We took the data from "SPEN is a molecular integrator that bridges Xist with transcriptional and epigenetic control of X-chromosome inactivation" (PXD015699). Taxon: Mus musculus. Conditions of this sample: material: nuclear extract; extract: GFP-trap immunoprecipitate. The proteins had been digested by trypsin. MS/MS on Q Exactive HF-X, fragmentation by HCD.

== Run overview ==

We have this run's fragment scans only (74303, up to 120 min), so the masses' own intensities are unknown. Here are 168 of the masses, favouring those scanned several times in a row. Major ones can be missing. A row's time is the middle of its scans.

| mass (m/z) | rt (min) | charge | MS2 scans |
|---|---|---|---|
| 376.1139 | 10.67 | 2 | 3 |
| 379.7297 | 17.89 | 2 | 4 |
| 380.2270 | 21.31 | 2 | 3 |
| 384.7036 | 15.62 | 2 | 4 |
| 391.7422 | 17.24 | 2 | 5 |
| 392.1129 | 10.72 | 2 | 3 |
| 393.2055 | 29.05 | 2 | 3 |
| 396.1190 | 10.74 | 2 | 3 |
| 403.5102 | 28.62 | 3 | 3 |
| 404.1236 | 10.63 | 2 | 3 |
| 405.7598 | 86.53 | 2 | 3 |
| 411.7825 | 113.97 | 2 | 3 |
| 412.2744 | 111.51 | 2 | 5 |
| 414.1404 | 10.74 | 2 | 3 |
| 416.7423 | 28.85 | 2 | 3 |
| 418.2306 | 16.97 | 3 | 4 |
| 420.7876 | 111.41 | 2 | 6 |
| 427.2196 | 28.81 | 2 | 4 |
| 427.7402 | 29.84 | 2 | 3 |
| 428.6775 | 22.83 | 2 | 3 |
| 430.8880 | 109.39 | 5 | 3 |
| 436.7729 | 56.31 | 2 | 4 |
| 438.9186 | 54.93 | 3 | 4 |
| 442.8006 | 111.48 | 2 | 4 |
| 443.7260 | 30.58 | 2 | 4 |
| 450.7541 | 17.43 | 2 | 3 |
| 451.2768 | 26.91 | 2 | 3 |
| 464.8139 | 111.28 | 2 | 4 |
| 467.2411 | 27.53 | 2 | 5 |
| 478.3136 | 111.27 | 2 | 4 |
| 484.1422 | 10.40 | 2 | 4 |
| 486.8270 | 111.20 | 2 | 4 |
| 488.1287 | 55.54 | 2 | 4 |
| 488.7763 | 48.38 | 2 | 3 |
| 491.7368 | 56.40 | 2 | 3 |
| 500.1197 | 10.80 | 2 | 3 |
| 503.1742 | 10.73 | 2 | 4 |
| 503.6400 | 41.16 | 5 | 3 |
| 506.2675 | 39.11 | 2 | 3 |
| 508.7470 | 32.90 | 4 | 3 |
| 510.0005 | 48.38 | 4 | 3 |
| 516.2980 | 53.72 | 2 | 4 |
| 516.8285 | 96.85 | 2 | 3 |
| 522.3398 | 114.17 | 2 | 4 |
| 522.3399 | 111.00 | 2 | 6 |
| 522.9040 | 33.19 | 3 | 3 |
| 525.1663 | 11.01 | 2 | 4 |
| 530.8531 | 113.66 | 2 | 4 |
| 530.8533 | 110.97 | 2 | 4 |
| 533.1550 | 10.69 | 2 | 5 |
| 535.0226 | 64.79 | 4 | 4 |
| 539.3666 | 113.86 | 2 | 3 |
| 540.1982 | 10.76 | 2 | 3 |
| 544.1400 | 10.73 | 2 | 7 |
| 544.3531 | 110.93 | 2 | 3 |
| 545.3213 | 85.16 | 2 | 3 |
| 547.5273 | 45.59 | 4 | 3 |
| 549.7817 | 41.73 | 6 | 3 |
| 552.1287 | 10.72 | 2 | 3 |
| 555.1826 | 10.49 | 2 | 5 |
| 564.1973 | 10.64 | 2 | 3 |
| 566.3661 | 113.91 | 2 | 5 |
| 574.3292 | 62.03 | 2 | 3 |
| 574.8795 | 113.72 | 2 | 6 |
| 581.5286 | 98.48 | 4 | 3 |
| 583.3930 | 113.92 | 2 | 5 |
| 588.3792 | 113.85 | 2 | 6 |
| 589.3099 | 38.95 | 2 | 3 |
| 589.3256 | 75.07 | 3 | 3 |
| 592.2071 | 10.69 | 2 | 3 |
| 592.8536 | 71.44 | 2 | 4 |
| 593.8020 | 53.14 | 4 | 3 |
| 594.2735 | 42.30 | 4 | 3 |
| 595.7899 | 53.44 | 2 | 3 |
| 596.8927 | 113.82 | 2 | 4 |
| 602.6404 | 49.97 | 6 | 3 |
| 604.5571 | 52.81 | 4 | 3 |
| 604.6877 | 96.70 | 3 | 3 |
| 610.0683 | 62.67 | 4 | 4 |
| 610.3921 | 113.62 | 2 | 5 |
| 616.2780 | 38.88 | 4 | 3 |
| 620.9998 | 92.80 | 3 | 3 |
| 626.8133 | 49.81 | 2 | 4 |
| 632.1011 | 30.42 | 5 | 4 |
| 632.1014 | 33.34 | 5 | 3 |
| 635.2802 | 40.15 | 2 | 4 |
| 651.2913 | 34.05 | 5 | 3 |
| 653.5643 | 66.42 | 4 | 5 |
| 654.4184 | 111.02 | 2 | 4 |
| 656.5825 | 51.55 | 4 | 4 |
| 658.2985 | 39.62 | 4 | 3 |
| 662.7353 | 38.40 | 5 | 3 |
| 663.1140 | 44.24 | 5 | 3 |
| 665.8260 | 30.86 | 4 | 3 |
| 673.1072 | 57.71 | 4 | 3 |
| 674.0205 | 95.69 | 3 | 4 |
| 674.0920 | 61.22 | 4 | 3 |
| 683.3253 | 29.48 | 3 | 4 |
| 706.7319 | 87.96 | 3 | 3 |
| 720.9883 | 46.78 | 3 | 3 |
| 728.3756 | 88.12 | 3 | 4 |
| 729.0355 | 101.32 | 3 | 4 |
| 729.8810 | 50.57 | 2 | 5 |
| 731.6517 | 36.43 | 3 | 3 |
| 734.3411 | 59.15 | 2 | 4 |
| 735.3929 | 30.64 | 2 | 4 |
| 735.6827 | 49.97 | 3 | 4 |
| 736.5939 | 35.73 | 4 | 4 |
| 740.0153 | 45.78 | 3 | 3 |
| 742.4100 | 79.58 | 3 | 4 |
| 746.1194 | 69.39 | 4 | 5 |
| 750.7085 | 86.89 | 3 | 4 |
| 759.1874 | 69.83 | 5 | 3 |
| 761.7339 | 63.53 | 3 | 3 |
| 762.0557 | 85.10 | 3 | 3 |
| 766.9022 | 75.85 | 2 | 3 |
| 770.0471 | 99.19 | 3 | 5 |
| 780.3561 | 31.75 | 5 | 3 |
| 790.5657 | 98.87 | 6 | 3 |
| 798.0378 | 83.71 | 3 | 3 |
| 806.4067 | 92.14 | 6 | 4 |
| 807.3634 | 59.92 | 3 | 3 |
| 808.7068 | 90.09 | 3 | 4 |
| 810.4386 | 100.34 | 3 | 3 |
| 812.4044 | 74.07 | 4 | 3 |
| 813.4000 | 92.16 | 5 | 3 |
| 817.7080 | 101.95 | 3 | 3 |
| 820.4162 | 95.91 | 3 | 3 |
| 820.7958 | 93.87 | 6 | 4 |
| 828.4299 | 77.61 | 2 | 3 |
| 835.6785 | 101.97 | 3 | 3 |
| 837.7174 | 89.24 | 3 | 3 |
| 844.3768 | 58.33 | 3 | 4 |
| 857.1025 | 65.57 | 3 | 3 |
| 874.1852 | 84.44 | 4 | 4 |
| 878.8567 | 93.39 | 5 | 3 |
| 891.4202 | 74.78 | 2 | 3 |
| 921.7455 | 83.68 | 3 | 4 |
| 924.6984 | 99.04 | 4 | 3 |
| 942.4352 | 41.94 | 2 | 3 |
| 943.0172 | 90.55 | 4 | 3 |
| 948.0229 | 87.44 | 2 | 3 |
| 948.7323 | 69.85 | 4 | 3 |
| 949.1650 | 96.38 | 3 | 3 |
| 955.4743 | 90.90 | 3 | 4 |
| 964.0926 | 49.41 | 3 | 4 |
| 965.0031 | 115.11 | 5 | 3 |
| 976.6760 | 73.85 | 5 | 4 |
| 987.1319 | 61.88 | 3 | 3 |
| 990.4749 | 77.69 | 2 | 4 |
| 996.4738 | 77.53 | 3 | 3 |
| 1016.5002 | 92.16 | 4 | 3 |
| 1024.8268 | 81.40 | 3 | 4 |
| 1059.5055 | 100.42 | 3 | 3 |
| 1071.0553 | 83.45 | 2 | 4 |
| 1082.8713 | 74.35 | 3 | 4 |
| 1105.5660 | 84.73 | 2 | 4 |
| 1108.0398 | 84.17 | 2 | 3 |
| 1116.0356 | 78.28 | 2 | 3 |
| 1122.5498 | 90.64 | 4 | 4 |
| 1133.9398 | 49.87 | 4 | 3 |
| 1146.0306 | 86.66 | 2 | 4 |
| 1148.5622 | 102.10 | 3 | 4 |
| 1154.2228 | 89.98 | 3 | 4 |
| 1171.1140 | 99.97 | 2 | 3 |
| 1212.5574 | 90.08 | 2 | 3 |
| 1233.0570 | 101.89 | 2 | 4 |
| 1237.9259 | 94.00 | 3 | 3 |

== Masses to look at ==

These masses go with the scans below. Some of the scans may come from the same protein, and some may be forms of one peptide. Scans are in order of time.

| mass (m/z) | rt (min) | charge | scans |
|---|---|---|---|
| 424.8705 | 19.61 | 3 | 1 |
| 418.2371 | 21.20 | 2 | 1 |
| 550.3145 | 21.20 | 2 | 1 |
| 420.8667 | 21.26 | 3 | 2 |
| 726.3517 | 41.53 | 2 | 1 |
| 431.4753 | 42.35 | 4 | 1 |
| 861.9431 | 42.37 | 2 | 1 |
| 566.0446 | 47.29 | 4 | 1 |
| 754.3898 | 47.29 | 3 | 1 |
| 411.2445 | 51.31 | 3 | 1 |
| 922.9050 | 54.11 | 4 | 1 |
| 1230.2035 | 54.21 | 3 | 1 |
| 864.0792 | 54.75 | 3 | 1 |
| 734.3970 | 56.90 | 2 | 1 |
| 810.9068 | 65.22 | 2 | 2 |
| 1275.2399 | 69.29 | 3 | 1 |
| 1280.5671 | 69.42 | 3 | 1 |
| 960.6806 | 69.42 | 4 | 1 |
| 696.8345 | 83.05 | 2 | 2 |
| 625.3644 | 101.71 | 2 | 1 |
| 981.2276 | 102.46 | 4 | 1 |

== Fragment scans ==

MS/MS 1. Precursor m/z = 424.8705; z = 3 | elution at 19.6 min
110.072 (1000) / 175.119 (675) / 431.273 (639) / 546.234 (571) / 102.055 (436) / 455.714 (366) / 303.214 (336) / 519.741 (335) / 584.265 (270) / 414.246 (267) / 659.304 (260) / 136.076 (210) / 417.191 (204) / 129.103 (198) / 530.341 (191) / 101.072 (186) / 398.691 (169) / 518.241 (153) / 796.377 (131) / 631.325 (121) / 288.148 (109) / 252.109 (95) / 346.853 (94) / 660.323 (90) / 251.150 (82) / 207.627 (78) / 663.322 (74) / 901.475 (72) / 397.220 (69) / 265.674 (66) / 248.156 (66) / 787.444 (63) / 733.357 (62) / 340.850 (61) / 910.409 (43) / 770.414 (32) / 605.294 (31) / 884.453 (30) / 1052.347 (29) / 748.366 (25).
Matches: {"VFNFNSSNTSR": "highly likely"}
Peaks accounted for: y1 175.119; b7 796.377; b8 910.409
Probable co-eluting peptide: RMEELHNQEVQKR (4+), giving b2 288.148; y2 303.214; b3 417.191; y3 431.273; y4 530.341; b4 546.234; y6 787.444

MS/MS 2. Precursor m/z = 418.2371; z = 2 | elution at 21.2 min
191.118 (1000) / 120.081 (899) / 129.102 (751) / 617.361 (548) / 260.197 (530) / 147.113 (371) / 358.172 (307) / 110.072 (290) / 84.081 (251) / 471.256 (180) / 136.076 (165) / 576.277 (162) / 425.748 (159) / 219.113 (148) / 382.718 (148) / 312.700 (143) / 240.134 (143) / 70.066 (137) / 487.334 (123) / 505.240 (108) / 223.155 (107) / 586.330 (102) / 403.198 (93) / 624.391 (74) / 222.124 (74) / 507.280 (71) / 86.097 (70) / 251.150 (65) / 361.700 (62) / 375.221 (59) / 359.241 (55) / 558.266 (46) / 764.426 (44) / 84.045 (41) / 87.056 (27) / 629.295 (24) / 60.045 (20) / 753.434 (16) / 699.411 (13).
Matches: {"AFGGKDIK": "almost certain"}
Peaks accounted for: y1 147.113; y2 260.197; y3 375.221; y6 617.361; y7 764.426; y7++ 382.718; b2 219.113; b6 576.277; y1-H2O 129.102; b5-H2O++ 222.124; b6-H2O 558.266; a2 191.118; int GGKD 358.172; imm(K-NH3) 84.081; imm(L/I) 86.097; imm(F) 120.081

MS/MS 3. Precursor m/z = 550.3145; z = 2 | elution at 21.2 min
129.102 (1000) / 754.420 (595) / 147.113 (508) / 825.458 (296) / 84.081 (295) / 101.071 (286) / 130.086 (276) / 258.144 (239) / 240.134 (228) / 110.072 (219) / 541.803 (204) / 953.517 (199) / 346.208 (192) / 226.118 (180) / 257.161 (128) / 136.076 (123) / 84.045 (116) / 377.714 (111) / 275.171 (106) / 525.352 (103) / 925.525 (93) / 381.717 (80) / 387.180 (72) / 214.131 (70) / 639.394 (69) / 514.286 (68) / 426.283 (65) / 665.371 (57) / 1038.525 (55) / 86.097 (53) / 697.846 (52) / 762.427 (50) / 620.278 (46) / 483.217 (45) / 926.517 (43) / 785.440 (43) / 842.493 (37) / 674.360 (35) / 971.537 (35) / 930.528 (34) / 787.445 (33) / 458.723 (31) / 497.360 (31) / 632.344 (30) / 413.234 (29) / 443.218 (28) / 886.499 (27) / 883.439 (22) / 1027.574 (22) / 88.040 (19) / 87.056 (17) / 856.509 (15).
Matches: {"GRVLVNDAQK": "almost certain"}
Peaks accounted for: y1 147.113; y2 275.171; y3 346.208; y8 886.499; b2 214.131; b4 426.283; b5 525.352; b6 639.394; b7 754.420; b7++ 377.714; b8 825.458; b8++ 413.234; b9 953.517; y1-H2O 129.102; y1-NH3 130.086; y2-H2O 257.161; y2-NH3 258.144; a5 497.360; a9 925.525; precursor-NH3++ 541.803; imm(Q-NH3) 84.045; imm(K-NH3) 84.081; imm(L/I) 86.097; imm(N) 87.056; imm(D) 88.040; imm(Q) 101.071

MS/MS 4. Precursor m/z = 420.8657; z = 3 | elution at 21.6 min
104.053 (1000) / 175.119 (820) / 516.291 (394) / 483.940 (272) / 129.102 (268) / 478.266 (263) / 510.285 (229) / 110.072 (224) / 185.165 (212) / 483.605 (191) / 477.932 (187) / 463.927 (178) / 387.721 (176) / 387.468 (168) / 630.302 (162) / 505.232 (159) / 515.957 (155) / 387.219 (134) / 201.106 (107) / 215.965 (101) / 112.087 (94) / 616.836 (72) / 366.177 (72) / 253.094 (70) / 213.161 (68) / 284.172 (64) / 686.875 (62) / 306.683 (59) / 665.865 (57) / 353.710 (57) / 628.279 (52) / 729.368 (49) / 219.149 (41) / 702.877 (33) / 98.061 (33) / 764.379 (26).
Matches: {"HDLMMKGEGSR": "highly likely"}
Peaks accounted for: y1 175.119; y5 505.232; y7 764.379; b2 253.094; b3 366.177; imm(M) 104.053; imm(H) 110.072; imm(R-NH3) 112.087

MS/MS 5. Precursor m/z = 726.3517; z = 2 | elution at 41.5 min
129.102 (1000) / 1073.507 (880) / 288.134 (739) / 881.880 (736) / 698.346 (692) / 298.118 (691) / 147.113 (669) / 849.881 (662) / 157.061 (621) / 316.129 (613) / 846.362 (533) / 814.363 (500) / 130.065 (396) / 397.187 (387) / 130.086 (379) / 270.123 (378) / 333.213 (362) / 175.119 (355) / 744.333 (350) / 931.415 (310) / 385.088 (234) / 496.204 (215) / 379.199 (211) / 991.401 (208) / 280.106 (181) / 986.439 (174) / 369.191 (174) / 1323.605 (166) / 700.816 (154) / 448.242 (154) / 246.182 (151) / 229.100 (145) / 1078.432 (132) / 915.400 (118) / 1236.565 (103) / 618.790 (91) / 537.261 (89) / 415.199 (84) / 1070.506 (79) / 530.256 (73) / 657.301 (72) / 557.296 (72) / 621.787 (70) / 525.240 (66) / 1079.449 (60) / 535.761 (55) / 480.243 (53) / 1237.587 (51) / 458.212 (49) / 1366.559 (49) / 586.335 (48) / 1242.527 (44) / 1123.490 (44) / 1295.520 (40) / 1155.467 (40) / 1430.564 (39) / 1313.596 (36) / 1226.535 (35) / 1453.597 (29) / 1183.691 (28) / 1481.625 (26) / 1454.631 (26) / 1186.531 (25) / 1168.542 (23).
Matches: {"KSYPMFPAPEER": "almost certain"}
Peaks accounted for: y1 175.119; y4 530.256; y6 698.346; y9 1073.507; y9++ 537.261; y10 1236.565; y10++ 618.790; y11 1323.605; b3 379.199; y3-H2O 415.199

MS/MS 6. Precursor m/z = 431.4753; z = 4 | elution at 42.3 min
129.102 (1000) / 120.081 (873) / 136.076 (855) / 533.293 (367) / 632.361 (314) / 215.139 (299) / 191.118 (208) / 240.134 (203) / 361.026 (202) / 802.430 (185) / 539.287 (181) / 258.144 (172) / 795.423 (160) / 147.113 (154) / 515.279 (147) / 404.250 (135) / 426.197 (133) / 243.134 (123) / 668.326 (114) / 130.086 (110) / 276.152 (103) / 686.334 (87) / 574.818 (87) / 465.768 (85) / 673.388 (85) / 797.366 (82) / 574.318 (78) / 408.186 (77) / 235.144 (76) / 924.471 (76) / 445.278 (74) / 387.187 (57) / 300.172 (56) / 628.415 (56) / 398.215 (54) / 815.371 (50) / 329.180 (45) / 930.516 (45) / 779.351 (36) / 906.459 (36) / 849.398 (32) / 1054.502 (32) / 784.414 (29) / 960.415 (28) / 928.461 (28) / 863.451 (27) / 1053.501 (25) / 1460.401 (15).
Matches: {"LEGKELEEYVEKEK": "almost certain"}
Peaks accounted for: y1 147.113; y2 276.152; y3 404.250; y4 533.293; y5 632.361; y6 795.423; y6++ 398.215; y7 924.471; y8 1053.501; b2 243.134; b8 928.461; y1-H2O 129.102; y1-NH3 130.086; y2-H2O 258.144; y4-H2O 515.279; y7-H2O 906.459; b5-H2O 539.287; a2 215.139; int EKE 387.187; imm(Y) 136.076; y8 isotope 1054.502

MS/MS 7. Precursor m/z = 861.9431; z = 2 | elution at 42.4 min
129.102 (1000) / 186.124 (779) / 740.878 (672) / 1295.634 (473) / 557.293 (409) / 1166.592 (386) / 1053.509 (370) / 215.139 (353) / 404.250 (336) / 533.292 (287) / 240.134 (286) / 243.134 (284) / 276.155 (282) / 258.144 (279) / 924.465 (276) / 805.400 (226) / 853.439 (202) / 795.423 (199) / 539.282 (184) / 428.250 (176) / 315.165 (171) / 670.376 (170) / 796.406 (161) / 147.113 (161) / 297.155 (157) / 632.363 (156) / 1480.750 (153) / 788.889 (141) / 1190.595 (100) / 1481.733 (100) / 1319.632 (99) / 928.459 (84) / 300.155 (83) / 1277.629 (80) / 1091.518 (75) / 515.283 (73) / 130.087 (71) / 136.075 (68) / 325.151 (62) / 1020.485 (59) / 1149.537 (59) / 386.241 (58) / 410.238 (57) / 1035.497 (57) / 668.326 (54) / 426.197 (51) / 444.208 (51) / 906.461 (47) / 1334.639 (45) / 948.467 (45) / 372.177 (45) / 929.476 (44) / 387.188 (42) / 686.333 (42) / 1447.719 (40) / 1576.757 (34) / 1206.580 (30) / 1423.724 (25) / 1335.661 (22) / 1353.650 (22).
The same neutral mass as scan 6, at another charge and at about the same time. The peaks in common include scan 6's y1, y2, y3, y4, y5, y6, y7 and y8.
Matches: {"LEGKELEEYVEKEK": "almost certain"}
Peaks accounted for: y1 147.113; y2 276.155; y3 404.250; y4 533.292; y5 632.363; y6 795.423; y7 924.465; y8 1053.509; y9 1166.592; y10 1295.634; y11 1423.724; y12 1480.750; y12++ 740.878; y13++ 805.400; b2 243.134; b3 300.155; b4 428.250; b5 557.293; b6 670.376; b8 928.459; b9 1091.518; b10 1190.595; b11 1319.632; b12 1447.719; b13++ 788.889; y1-H2O 129.102; y1-NH3 130.087; y2-H2O 258.144; y3-H2O 386.241; y4-H2O 515.283; y7-H2O 906.461; y8-H2O 1035.497; y10-H2O 1277.629; b4-H2O 410.238; b5-H2O 539.282; a2 215.139; int GK 186.124; int EGK-H2O 297.155; int EGK 315.165; int ELE 372.177; int EKE 387.188; int EGKE 444.208; imm(Y) 136.075

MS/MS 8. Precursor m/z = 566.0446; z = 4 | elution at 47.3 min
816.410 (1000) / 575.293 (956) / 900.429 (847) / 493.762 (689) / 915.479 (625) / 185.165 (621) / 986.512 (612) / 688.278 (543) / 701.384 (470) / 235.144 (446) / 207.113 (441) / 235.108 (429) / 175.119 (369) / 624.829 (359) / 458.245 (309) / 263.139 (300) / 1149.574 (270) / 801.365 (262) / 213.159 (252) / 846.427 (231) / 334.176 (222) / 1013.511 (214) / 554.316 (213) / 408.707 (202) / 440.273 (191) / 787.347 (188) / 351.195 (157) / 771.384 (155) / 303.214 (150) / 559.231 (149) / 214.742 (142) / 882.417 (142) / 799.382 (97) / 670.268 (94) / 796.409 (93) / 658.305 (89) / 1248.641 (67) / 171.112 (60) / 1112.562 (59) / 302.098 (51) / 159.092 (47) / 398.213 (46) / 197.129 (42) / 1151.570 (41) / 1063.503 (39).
Matches: {"IVKDGEEEIVYAVDFNHKR": "almost certain"}
Peaks accounted for: y1 175.119; y2 303.214; y3 440.273; y4 554.316; y5 701.384; y5++ 351.195; y6 816.410; y6++ 408.707; y7 915.479; y7++ 458.245; y8 986.512; y8++ 493.762; y9 1149.574; y9++ 575.293; y10 1248.641; y10++ 624.829; b2 213.159; b7 771.384; b8 900.429; b9 1013.511; y6-NH3 799.382; b8-H2O 882.417; a2 185.165; int AV 171.112; int YA-CO 207.113; int YA 235.108; int VY-CO 235.144; int VY 263.139; int DGE 302.098; int VYA 334.176

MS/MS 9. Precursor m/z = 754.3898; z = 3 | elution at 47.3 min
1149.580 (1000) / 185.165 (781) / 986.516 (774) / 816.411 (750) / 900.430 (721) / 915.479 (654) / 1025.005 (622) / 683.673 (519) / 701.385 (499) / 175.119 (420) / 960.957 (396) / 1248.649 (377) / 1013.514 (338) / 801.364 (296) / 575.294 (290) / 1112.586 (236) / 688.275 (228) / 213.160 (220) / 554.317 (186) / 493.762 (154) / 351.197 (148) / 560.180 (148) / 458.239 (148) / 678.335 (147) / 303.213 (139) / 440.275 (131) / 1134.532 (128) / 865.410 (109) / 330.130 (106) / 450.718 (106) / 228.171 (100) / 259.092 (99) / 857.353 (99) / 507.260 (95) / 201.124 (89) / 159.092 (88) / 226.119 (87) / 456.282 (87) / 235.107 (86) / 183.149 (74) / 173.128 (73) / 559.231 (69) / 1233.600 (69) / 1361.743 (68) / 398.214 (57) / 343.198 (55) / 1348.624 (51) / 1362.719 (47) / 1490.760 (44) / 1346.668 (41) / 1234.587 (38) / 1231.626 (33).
Same neutral mass as scan 8, at another charge and at about the same time. Shared peaks include that scan's y6, y7, y7++, y8, y8++, y9, y9++ and y10.
Matches: {"IVKDGEEEIVYAVDFNHKR": "almost certain"}
Peaks accounted for: y1 175.119; y2 303.213; y3 440.275; y4 554.317; y5 701.385; y5++ 351.197; y6 816.411; y7 915.479; y7++ 458.239; y8 986.516; y8++ 493.762; y9 1149.580; y9++ 575.294; y10 1248.649; y11 1361.743; y16++ 960.957; y17++ 1025.005; y17+++ 683.673; b2 213.160; b4 456.282; b8 900.430; b8++ 450.718; b9 1013.514; b9++ 507.260; b10 1112.586; y10-NH3 1231.626; a2 185.165; int VK 228.171; int YA 235.107; int EE 259.092; int VKD 343.198

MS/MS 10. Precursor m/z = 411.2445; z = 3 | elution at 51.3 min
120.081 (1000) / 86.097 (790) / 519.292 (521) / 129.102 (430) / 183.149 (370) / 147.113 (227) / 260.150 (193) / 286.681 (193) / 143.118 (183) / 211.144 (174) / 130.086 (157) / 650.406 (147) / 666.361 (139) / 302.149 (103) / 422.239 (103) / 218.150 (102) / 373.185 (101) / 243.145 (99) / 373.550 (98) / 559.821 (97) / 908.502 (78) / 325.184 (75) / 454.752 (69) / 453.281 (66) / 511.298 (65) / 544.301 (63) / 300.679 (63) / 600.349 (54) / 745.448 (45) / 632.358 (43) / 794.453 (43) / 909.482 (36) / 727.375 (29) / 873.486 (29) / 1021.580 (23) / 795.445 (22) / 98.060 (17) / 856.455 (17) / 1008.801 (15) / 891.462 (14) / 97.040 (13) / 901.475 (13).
Matches: {"LPLNKFPGFAK": "almost certain"}
Peaks accounted for: y1 147.113; y2 218.150; y4 422.239; y5 519.292; y5++ 260.150; y6 666.361; y7 794.453; y8 908.502; y8++ 454.752; y9 1021.580; y9++ 511.298; y10++ 559.821; y10+++ 373.550; b2 211.144; y1-H2O 129.102; y1-NH3 130.086; a2 183.149; int NK 243.145; int FPG 302.149; int PGFA 373.185; int PLNK 453.281; int PLNKF 600.349; imm(L/I) 86.097; imm(F) 120.081

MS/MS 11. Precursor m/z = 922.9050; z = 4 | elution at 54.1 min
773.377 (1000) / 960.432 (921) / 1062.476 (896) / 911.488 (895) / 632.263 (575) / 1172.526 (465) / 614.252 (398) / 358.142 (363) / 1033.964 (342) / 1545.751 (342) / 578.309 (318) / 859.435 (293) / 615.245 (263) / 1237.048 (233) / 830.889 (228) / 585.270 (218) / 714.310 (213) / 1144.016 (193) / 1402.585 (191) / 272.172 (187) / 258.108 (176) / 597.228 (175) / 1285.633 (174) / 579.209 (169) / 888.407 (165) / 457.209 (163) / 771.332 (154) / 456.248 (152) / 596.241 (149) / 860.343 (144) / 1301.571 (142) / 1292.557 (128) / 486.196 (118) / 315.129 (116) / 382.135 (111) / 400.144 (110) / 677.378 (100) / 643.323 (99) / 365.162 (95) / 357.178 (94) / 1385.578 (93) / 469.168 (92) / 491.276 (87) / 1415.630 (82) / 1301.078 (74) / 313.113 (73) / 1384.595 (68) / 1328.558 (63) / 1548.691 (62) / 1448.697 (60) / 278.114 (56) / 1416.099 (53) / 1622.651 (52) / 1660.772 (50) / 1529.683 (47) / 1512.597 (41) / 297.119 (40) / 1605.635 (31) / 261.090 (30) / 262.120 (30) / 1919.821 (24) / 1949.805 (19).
Matches: {"QGSGSSQPMEVQEGYGFGSDDPYSSAEPHVSGMKR": "almost certain"}
Peaks accounted for: y4 491.276; y5 578.309; y6 677.378; y8 911.488; y8++ 456.248; y12 1285.633; y12++ 643.323; y13 1448.697; y14 1545.751; y14++ 773.377; y15 1660.772; y15++ 830.889; y16++ 888.407; y18++ 960.432; y19++ 1033.964; y20++ 1062.476; y21++ 1144.016; y22++ 1172.526; y23++ 1237.048; y24++ 1301.078; b7 632.263; b14 1402.585; y24-NH3++ 1292.557; b4-NH3 313.113; b5-NH3 400.144; b6-H2O 486.196; b7-H2O 614.252; b7-NH3 615.245; b13-NH3 1328.558; b14-H2O 1384.595; b14-NH3 1385.578; b16-NH3 1605.635; int QE 258.108; int ME 261.090; int GFG 262.120; int GYG 278.114; int QEG-H2O 297.119; int QEG 315.129; int EVQ 357.178; int PME 358.142; int PMEV 457.209; int PMEVQ 585.270; int PMEVQE 714.310; y24++ isotope 1301.571

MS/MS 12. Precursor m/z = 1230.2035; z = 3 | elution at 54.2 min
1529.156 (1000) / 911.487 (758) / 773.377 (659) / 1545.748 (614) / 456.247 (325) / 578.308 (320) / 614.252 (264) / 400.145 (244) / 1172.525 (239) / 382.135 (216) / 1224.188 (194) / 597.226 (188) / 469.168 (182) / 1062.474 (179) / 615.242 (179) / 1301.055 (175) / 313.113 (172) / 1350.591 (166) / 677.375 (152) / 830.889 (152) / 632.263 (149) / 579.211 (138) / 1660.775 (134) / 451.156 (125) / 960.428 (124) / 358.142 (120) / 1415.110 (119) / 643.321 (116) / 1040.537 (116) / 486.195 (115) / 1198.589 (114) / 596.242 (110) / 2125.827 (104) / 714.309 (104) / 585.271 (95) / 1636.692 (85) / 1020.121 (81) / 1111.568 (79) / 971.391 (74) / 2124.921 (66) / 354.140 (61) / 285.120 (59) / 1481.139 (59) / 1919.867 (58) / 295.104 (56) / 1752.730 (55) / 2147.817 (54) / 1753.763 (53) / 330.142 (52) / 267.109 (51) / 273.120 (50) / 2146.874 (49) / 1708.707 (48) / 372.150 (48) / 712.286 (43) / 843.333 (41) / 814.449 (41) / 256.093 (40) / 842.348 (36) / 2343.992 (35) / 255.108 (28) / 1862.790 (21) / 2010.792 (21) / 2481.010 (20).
The same neutral mass as scan 11, at another charge and at about the same time. Recurring here: scan 11's y14, y14++, y15, y15++, y18++, y20++, y22++ and y24++.
Matches: {"QGSGSSQPMEVQEGYGFGSDDPYSSAEPHVSGMKR": "almost certain"}
Peaks accounted for: y5 578.308; y6 677.375; y7 814.449; y8 911.487; y8++ 456.247; y9 1040.537; y10 1111.568; y11 1198.589; y12++ 643.321; y14 1545.748; y14++ 773.377; y15 1660.775; y15++ 830.889; y18 1919.867; y18++ 960.428; y20++ 1062.474; y22 2343.992; y22++ 1172.525; y24++ 1301.055; y25++ 1350.591; y26++ 1415.110; y28++ 1529.156; y30++ 1636.692; b3 273.120; b4 330.142; b7 632.263; b3-H2O 255.108; b3-NH3 256.093; b4-NH3 313.113; b5-NH3 400.145; b6-H2O 486.195; b7-H2O 614.252; b7-NH3 615.242; b8-NH3 712.286; b9-H2O 842.348; b9-NH3 843.333; b10-H2O 971.391; b17-NH3 1752.730; b20-H2O 2010.792; b21-H2O 2125.827; precursor-H2O+++ 1224.188; int PME 358.142; int PMEVQ 585.271; int PMEVQE 714.309

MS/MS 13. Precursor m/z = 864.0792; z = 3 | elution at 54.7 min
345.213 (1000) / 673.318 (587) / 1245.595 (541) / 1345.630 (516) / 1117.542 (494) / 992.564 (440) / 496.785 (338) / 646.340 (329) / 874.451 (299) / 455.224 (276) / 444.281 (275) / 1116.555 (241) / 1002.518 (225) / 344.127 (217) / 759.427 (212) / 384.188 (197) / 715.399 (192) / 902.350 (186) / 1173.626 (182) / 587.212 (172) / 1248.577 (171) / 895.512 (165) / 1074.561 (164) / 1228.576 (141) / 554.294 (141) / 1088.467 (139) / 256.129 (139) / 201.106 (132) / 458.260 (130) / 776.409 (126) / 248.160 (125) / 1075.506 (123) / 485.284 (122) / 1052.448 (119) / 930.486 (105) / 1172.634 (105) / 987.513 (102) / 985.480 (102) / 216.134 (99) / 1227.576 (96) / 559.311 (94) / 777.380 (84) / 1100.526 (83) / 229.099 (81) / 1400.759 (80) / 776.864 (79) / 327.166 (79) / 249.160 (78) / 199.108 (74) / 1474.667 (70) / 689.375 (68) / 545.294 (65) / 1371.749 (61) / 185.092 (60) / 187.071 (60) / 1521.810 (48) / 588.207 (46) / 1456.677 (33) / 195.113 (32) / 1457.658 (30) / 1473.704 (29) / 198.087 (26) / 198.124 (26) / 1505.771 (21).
Matches: {"SKLESGLTNGEEPMDQDLSDVPTK": "almost certain"}
Peaks accounted for: y2 248.160; y3 345.213; y4 444.281; y5 559.311; y6 646.340; y7 759.427; y8 874.451; y9 1002.518; y10 1117.542; y11 1248.577; y12 1345.630; y12++ 673.318; y13 1474.667; b2 216.134; b4 458.260; b5 545.294; b7 715.399; b9 930.486; b10 987.513; b11 1116.555; b12 1245.595; y9-NH3 985.480; y13-NH3 1457.658; b2-H2O 198.124; b2-NH3 199.108; b12-H2O 1227.576; b12-NH3 1228.576; int GE 187.071; int PM-CO 201.106; int PM 229.099; int PMD 344.127; int PMDQD 587.212

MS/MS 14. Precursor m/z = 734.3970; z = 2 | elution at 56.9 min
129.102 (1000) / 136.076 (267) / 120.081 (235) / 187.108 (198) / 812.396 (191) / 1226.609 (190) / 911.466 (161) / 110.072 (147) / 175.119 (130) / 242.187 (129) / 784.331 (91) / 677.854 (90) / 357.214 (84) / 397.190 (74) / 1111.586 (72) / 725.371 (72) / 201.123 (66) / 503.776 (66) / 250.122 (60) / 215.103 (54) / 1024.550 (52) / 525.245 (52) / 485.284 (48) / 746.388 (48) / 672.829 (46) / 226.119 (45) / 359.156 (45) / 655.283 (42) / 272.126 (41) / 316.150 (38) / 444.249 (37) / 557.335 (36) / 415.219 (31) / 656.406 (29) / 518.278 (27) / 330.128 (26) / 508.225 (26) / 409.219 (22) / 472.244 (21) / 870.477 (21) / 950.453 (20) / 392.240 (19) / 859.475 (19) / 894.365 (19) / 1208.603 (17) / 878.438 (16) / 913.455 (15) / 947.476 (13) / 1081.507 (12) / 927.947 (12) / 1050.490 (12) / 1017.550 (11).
Matches: {"LKDSLVSSLQFCK": "almost certain"}
Peaks accounted for: y2 250.122; y3 397.190; y4 525.245; y6 725.371; y7 812.396; y8 911.466; y9 1024.550; y10 1111.586; y11 1226.609; y12++ 677.854; b2 242.187; b3 357.214; b4 444.249; b5 557.335; b6 656.406; y1-H2O 129.102; y4-NH3 508.225; y9-H2O++ 503.776; y11-H2O 1208.603; int DSL 316.150; int DSLV 415.219; imm(F) 120.081

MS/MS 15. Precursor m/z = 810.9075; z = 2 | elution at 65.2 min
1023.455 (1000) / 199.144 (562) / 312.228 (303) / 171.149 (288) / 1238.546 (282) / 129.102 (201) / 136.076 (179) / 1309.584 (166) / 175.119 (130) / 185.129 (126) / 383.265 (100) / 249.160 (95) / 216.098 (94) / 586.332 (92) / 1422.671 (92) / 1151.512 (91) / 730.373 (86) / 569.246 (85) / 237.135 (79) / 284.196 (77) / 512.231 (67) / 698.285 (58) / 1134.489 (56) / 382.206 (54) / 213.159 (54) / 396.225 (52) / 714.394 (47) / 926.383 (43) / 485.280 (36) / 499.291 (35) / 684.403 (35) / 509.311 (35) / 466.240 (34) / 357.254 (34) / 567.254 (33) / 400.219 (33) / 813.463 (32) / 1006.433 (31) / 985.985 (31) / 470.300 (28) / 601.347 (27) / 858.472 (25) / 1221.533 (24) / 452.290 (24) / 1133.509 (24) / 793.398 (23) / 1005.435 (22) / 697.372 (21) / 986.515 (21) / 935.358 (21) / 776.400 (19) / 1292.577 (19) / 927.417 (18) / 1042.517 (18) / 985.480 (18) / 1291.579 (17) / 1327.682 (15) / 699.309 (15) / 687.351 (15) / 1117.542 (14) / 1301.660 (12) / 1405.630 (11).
Matches: {"VVLASQPDLECGFSR": "almost certain"}
Peaks accounted for: y1 175.119; y4 466.240; y5 569.246; y9 1023.455; y9++ 512.231; y10 1151.512; y11 1238.546; y12 1309.584; y13 1422.671; b2 199.144; b3 312.228; b4 383.265; b5 470.300; y9-H2O 1005.435; y9-NH3 1006.433; y10-H2O 1133.509; y10-NH3 1134.489; y10-H2O++ 567.254; y12-H2O 1291.579; y13-NH3 1405.630; b5-H2O 452.290; a2 171.149; int LA 185.129; int VL 213.159; int SQ 216.098; int VLA 284.196; int LASQ 400.219; y12-H2O isotope 1292.577

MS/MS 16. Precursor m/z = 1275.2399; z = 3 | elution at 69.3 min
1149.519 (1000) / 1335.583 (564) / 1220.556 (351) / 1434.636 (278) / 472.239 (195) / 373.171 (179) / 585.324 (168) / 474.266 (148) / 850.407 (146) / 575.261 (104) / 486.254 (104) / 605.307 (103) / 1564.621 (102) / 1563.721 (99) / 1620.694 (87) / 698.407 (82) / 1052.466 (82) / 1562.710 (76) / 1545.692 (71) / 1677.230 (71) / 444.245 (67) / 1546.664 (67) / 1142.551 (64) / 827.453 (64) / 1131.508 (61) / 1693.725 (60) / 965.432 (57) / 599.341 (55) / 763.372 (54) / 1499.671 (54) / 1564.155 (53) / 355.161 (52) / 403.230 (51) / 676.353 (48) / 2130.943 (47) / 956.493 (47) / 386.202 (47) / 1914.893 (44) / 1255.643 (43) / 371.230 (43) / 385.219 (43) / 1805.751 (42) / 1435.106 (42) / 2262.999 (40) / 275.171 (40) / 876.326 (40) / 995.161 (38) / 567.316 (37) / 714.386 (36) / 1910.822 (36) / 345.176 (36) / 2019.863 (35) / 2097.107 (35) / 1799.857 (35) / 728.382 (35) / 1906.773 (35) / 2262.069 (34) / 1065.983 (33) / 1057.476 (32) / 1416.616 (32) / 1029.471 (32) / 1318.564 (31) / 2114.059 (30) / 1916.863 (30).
Matches: {"VDTGVILEEGELKDDGEDSEMQVDAPSDSSAMAQQK": "almost certain"}
Peaks accounted for: y2 275.171; y3 403.230; y4 474.266; y5 605.307; y7 763.372; y8 850.407; y9 965.432; y10 1052.466; y11 1149.519; y11++ 575.261; y12 1220.556; y13 1335.583; y15 1562.710; b4 373.171; b5 472.239; b6 585.324; b7 698.407; b8 827.453; b9 956.493; b11 1142.551; b12 1255.643; b17 1799.857; b18 1914.893; b20 2130.943; b20++ 1065.983; b21++ 1131.508; y3-H2O 385.219; y3-NH3 386.202; y13-NH3 1318.564; y15-NH3 1545.692; y17-NH3 1805.751; b4-H2O 355.161; b6-H2O 567.316; b20-NH3++ 1057.476; a4 345.176; a5 444.245; int ELK 371.230; int ELKD 486.254; y15 isotope 1563.721

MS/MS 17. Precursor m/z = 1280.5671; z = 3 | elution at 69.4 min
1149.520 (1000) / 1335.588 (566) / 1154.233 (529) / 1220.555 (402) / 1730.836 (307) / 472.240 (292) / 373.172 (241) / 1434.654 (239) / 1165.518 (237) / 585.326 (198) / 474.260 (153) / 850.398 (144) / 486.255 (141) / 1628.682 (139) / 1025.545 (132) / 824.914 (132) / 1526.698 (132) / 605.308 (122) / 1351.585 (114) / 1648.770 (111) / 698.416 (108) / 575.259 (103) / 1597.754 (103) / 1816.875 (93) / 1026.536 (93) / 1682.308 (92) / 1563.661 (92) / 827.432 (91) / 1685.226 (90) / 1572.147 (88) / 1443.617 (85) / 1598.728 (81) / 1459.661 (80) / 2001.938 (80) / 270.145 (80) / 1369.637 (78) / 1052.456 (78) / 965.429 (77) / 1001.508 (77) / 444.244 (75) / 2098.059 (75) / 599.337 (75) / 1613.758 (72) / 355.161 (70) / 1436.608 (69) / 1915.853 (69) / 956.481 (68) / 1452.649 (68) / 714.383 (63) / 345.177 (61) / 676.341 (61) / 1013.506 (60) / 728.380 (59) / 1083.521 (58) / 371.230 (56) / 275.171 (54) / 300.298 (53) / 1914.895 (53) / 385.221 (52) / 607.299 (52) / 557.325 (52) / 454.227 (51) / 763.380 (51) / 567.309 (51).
Compared with scan 16, the neutral mass is about 15.98 Da heavier. Recurring here: scan 16's y7, y8, y9, y10, y11, y11++, y12 and y13.
Matches: {"VDTGVILEEGELKDDGEDSEM[+15.9949]QVDAPSDSSAMAQQK": "almost certain"}
Peaks accounted for: y2 275.171; y4 474.260; y5 605.308; y6 676.341; y7 763.380; y8 850.398; y9 965.429; y10 1052.456; y11 1149.520; y11++ 575.259; y12 1220.555; y13 1335.588; y14 1434.654; b4 373.172; b5 472.240; b6 585.326; b7 698.416; b9 956.481; b10 1013.506; b18 1914.895; b19 2001.938; y3-H2O 385.221; b4-H2O 355.161; b5-H2O 454.227; b6-H2O 567.309; a4 345.177; a5 444.244; a6 557.325; int ELK 371.230; int ELKD 486.255

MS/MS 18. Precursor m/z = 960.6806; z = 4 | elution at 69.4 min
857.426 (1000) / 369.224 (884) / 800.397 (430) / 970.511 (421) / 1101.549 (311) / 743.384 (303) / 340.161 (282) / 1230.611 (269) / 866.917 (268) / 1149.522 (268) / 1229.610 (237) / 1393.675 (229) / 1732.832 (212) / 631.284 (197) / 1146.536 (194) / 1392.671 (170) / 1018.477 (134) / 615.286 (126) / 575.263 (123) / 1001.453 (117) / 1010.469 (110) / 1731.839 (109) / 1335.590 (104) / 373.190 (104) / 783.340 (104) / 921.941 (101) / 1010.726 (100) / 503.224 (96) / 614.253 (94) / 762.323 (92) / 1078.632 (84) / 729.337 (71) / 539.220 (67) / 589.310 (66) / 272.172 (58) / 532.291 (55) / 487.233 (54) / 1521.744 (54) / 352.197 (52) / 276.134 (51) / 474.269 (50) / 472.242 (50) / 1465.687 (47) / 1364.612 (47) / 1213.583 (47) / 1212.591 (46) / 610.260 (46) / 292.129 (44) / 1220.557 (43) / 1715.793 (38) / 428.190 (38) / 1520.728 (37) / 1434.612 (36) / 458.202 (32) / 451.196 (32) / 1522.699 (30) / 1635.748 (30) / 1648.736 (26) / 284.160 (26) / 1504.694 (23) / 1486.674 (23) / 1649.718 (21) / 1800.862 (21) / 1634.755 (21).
The same neutral mass as scan 17, in a different charge state and at about the same time. The peaks in common include that scan's b5, y4, y11, y11++, y12 and y13.
Matches: {"VDTGVILEEGELKDDGEDSEM[+15.9949]QVDAPSDSSAMAQQK": "about even"}
Peaks accounted for: y4 474.269; y11 1149.522; y11++ 575.263; y12 1220.557; y13 1335.590; b5 472.242; b19++ 1001.453; y7-H2O++ 373.190
Probable co-eluting peptide: MIQNQNAAFQPNQYQMLGGPGGYPPR (3+), giving y2 272.172; y3 369.224; b4 487.233; y4 532.291; y5 589.310; b6 729.337; y7 743.384; y9 857.426; y10 970.511; b9 1018.477; y11 1101.549; b10 1146.536; y12 1229.610; y13 1392.671; y14 1520.728; y16 1731.839

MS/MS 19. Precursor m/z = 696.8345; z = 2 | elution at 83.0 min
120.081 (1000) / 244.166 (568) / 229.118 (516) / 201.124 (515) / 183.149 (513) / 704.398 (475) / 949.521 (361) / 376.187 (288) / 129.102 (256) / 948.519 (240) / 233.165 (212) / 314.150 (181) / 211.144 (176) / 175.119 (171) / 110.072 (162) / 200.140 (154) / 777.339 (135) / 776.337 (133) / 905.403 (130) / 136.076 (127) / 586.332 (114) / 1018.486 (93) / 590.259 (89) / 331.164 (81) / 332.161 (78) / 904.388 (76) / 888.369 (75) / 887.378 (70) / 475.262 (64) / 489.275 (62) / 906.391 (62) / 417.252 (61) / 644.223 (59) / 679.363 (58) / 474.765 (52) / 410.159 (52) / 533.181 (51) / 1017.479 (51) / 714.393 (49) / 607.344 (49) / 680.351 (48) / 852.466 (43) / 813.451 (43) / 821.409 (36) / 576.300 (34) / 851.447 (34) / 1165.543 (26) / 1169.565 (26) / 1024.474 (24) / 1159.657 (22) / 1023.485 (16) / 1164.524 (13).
Matches: {"DLFIQWCQDPK": "almost certain"}
Peaks accounted for: y2 244.166; y5 590.259; y6 776.337; y7 904.388; y8 1017.479; b2 229.118; b3 376.187; b4 489.275; y1-H2O 129.102; y7-NH3 887.378; a2 201.124; int WCQD 533.181; imm(F) 120.081
Probable co-eluting peptide: FSPIPFPPLSYK (2+), giving b3 332.161; y5 607.344; y6 704.398; y8 948.519

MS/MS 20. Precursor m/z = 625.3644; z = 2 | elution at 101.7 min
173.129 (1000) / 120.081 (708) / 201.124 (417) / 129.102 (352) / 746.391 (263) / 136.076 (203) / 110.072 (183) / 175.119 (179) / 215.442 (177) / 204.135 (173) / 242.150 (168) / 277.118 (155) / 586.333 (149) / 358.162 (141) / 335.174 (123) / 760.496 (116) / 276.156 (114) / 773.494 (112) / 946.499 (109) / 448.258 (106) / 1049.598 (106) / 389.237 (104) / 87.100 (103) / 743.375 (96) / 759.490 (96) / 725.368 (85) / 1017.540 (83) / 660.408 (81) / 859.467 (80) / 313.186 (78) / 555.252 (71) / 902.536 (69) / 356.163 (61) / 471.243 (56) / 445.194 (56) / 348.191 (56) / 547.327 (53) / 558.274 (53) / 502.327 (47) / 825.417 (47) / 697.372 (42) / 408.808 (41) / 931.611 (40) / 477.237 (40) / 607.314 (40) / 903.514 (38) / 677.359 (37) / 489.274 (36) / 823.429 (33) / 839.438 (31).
Matches: {"SLFEILVLMGK": "almost certain"}
Peaks accounted for: y2 204.135; y3 335.174; y4 448.258; y5 547.327; y6 660.408; y7 773.494; y8 902.536; y9 1049.598; b2 201.124; b3 348.191; b4 477.237; y1-H2O 129.102; a2 173.129; int FE 277.118; imm(F) 120.081
Probable co-eluting peptide: EMLQALGLASIDELIEK (3+), giving y2 276.156; y3 389.237; b7 743.375; y6 746.391; y9 1017.540

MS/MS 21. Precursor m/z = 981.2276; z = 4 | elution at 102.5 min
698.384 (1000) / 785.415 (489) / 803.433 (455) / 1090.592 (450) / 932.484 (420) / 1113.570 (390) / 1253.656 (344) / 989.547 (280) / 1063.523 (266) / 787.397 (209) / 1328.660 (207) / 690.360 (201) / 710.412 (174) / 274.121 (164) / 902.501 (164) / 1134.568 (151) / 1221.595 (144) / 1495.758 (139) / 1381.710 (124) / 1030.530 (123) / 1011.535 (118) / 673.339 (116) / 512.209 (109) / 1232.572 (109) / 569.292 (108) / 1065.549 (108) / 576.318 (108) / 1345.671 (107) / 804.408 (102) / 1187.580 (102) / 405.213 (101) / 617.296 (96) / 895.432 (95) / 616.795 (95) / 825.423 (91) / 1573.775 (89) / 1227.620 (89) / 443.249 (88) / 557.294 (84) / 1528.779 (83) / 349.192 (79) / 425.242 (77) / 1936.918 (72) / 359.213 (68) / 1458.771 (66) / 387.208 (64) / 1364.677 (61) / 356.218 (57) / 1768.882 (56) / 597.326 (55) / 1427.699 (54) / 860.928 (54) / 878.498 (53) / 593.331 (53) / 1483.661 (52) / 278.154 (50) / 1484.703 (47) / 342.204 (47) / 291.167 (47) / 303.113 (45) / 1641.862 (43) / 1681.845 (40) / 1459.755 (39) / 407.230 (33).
Matches: {"VMYDFAAEPGNNELTVTEGEIITVTNPNVGGGWLEGK": "about even"}
Peaks accounted for: y11 1113.570; y11++ 557.294; y12 1227.620; y13 1328.660; y15 1528.779; y16 1641.862
Probable co-eluting peptide: MAAIGTDKELSDLLDFSAMFSPPVNSGK (3+), giving b3 274.121; y3 291.167; b4 387.208; y4 405.213; y7 698.384; y8 785.415; y9 932.484; b10 1030.530; y10 1063.523; y11 1134.568; y12 1221.595; b13 1345.671; b15 1573.775

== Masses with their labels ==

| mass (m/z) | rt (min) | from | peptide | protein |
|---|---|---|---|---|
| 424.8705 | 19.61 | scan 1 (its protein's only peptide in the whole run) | VFNFNSSNTSR | Crybg1 (rests on one peptide) |
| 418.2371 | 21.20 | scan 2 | AFGGKDIK | Cpsf2 |
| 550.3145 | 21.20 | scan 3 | GRVLVNDAQK | Trim28 |
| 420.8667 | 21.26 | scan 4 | HDLMMKGEGSR | Cpsf2 |
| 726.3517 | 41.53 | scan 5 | KSYPMFPAPEER | Cpsf2 |
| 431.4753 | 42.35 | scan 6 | LEGKELEEYVEKEK | Cpsf2 |
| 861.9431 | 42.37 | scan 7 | LEGKELEEYVEKEK | Cpsf2 |
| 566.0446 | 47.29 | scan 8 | IVKDGEEEIVYAVDFNHKR | Cpsf2 |
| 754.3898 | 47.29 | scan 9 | IVKDGEEEIVYAVDFNHKR | Cpsf2 |
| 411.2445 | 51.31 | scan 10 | LPLNKFPGFAK | Snx9 |
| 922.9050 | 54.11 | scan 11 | QGSGSSQPMEVQEGYGFGSDDPYSSAEPHVSGMKR | Trim28 |
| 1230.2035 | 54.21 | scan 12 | QGSGSSQPMEVQEGYGFGSDDPYSSAEPHVSGMKR | Trim28 |
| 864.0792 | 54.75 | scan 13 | SKLESGLTNGEEPMDQDLSDVPTK | Cpsf2 |
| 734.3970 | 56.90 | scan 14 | LKDSLVSSLQFCK | Cpsf2 |
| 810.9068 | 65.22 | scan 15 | VVLASQPDLECGFSR | Cpsf2 |
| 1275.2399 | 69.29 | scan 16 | VDTGVILEEGELKDDGEDSEMQVDAPSDSSAMAQQK | Cpsf2 |
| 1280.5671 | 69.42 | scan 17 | VDTGVILEEGELKDDGEDSEM[+15.9949]QVDAPSDSSAMAQQK | Cpsf2 |
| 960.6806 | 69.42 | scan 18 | VDTGVILEEGELKDDGEDSEM[+15.9949]QVDAPSDSSAMAQQK (uncertain) | Cpsf2, if the peptide is right |
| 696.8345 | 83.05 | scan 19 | DLFIQWCQDPK | Cpsf2 |
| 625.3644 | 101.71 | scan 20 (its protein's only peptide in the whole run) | SLFEILVLMGK | Thap12 (rests on one peptide) |
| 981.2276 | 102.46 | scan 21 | VMYDFAAEPGNNELTVTEGEIITVTNPNVGGGWLEGK (uncertain) | Snx9, if the peptide is right |

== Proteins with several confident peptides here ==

- Scans 2, 4, 5, 6, 7, 8, 9, 13, 14, 15, 16, 17 and 19: 10 peptides of Cleavage and polyadenylation specificity factor subunit 2 (Cpsf2, O35218). These scans cover residues 162-180, 325-350, 387-400, 439-449, 459-470, 498-521, 580-587, 610-622 and 642-677 of its 782 residues. Scan 18 may belong here too.
- Scans 3, 11 and 12: 2 peptides of Transcription intermediary factor 1-beta (Trim28, Q62318). These scans cover residues 311-320 and 436-470 of its 834 residues.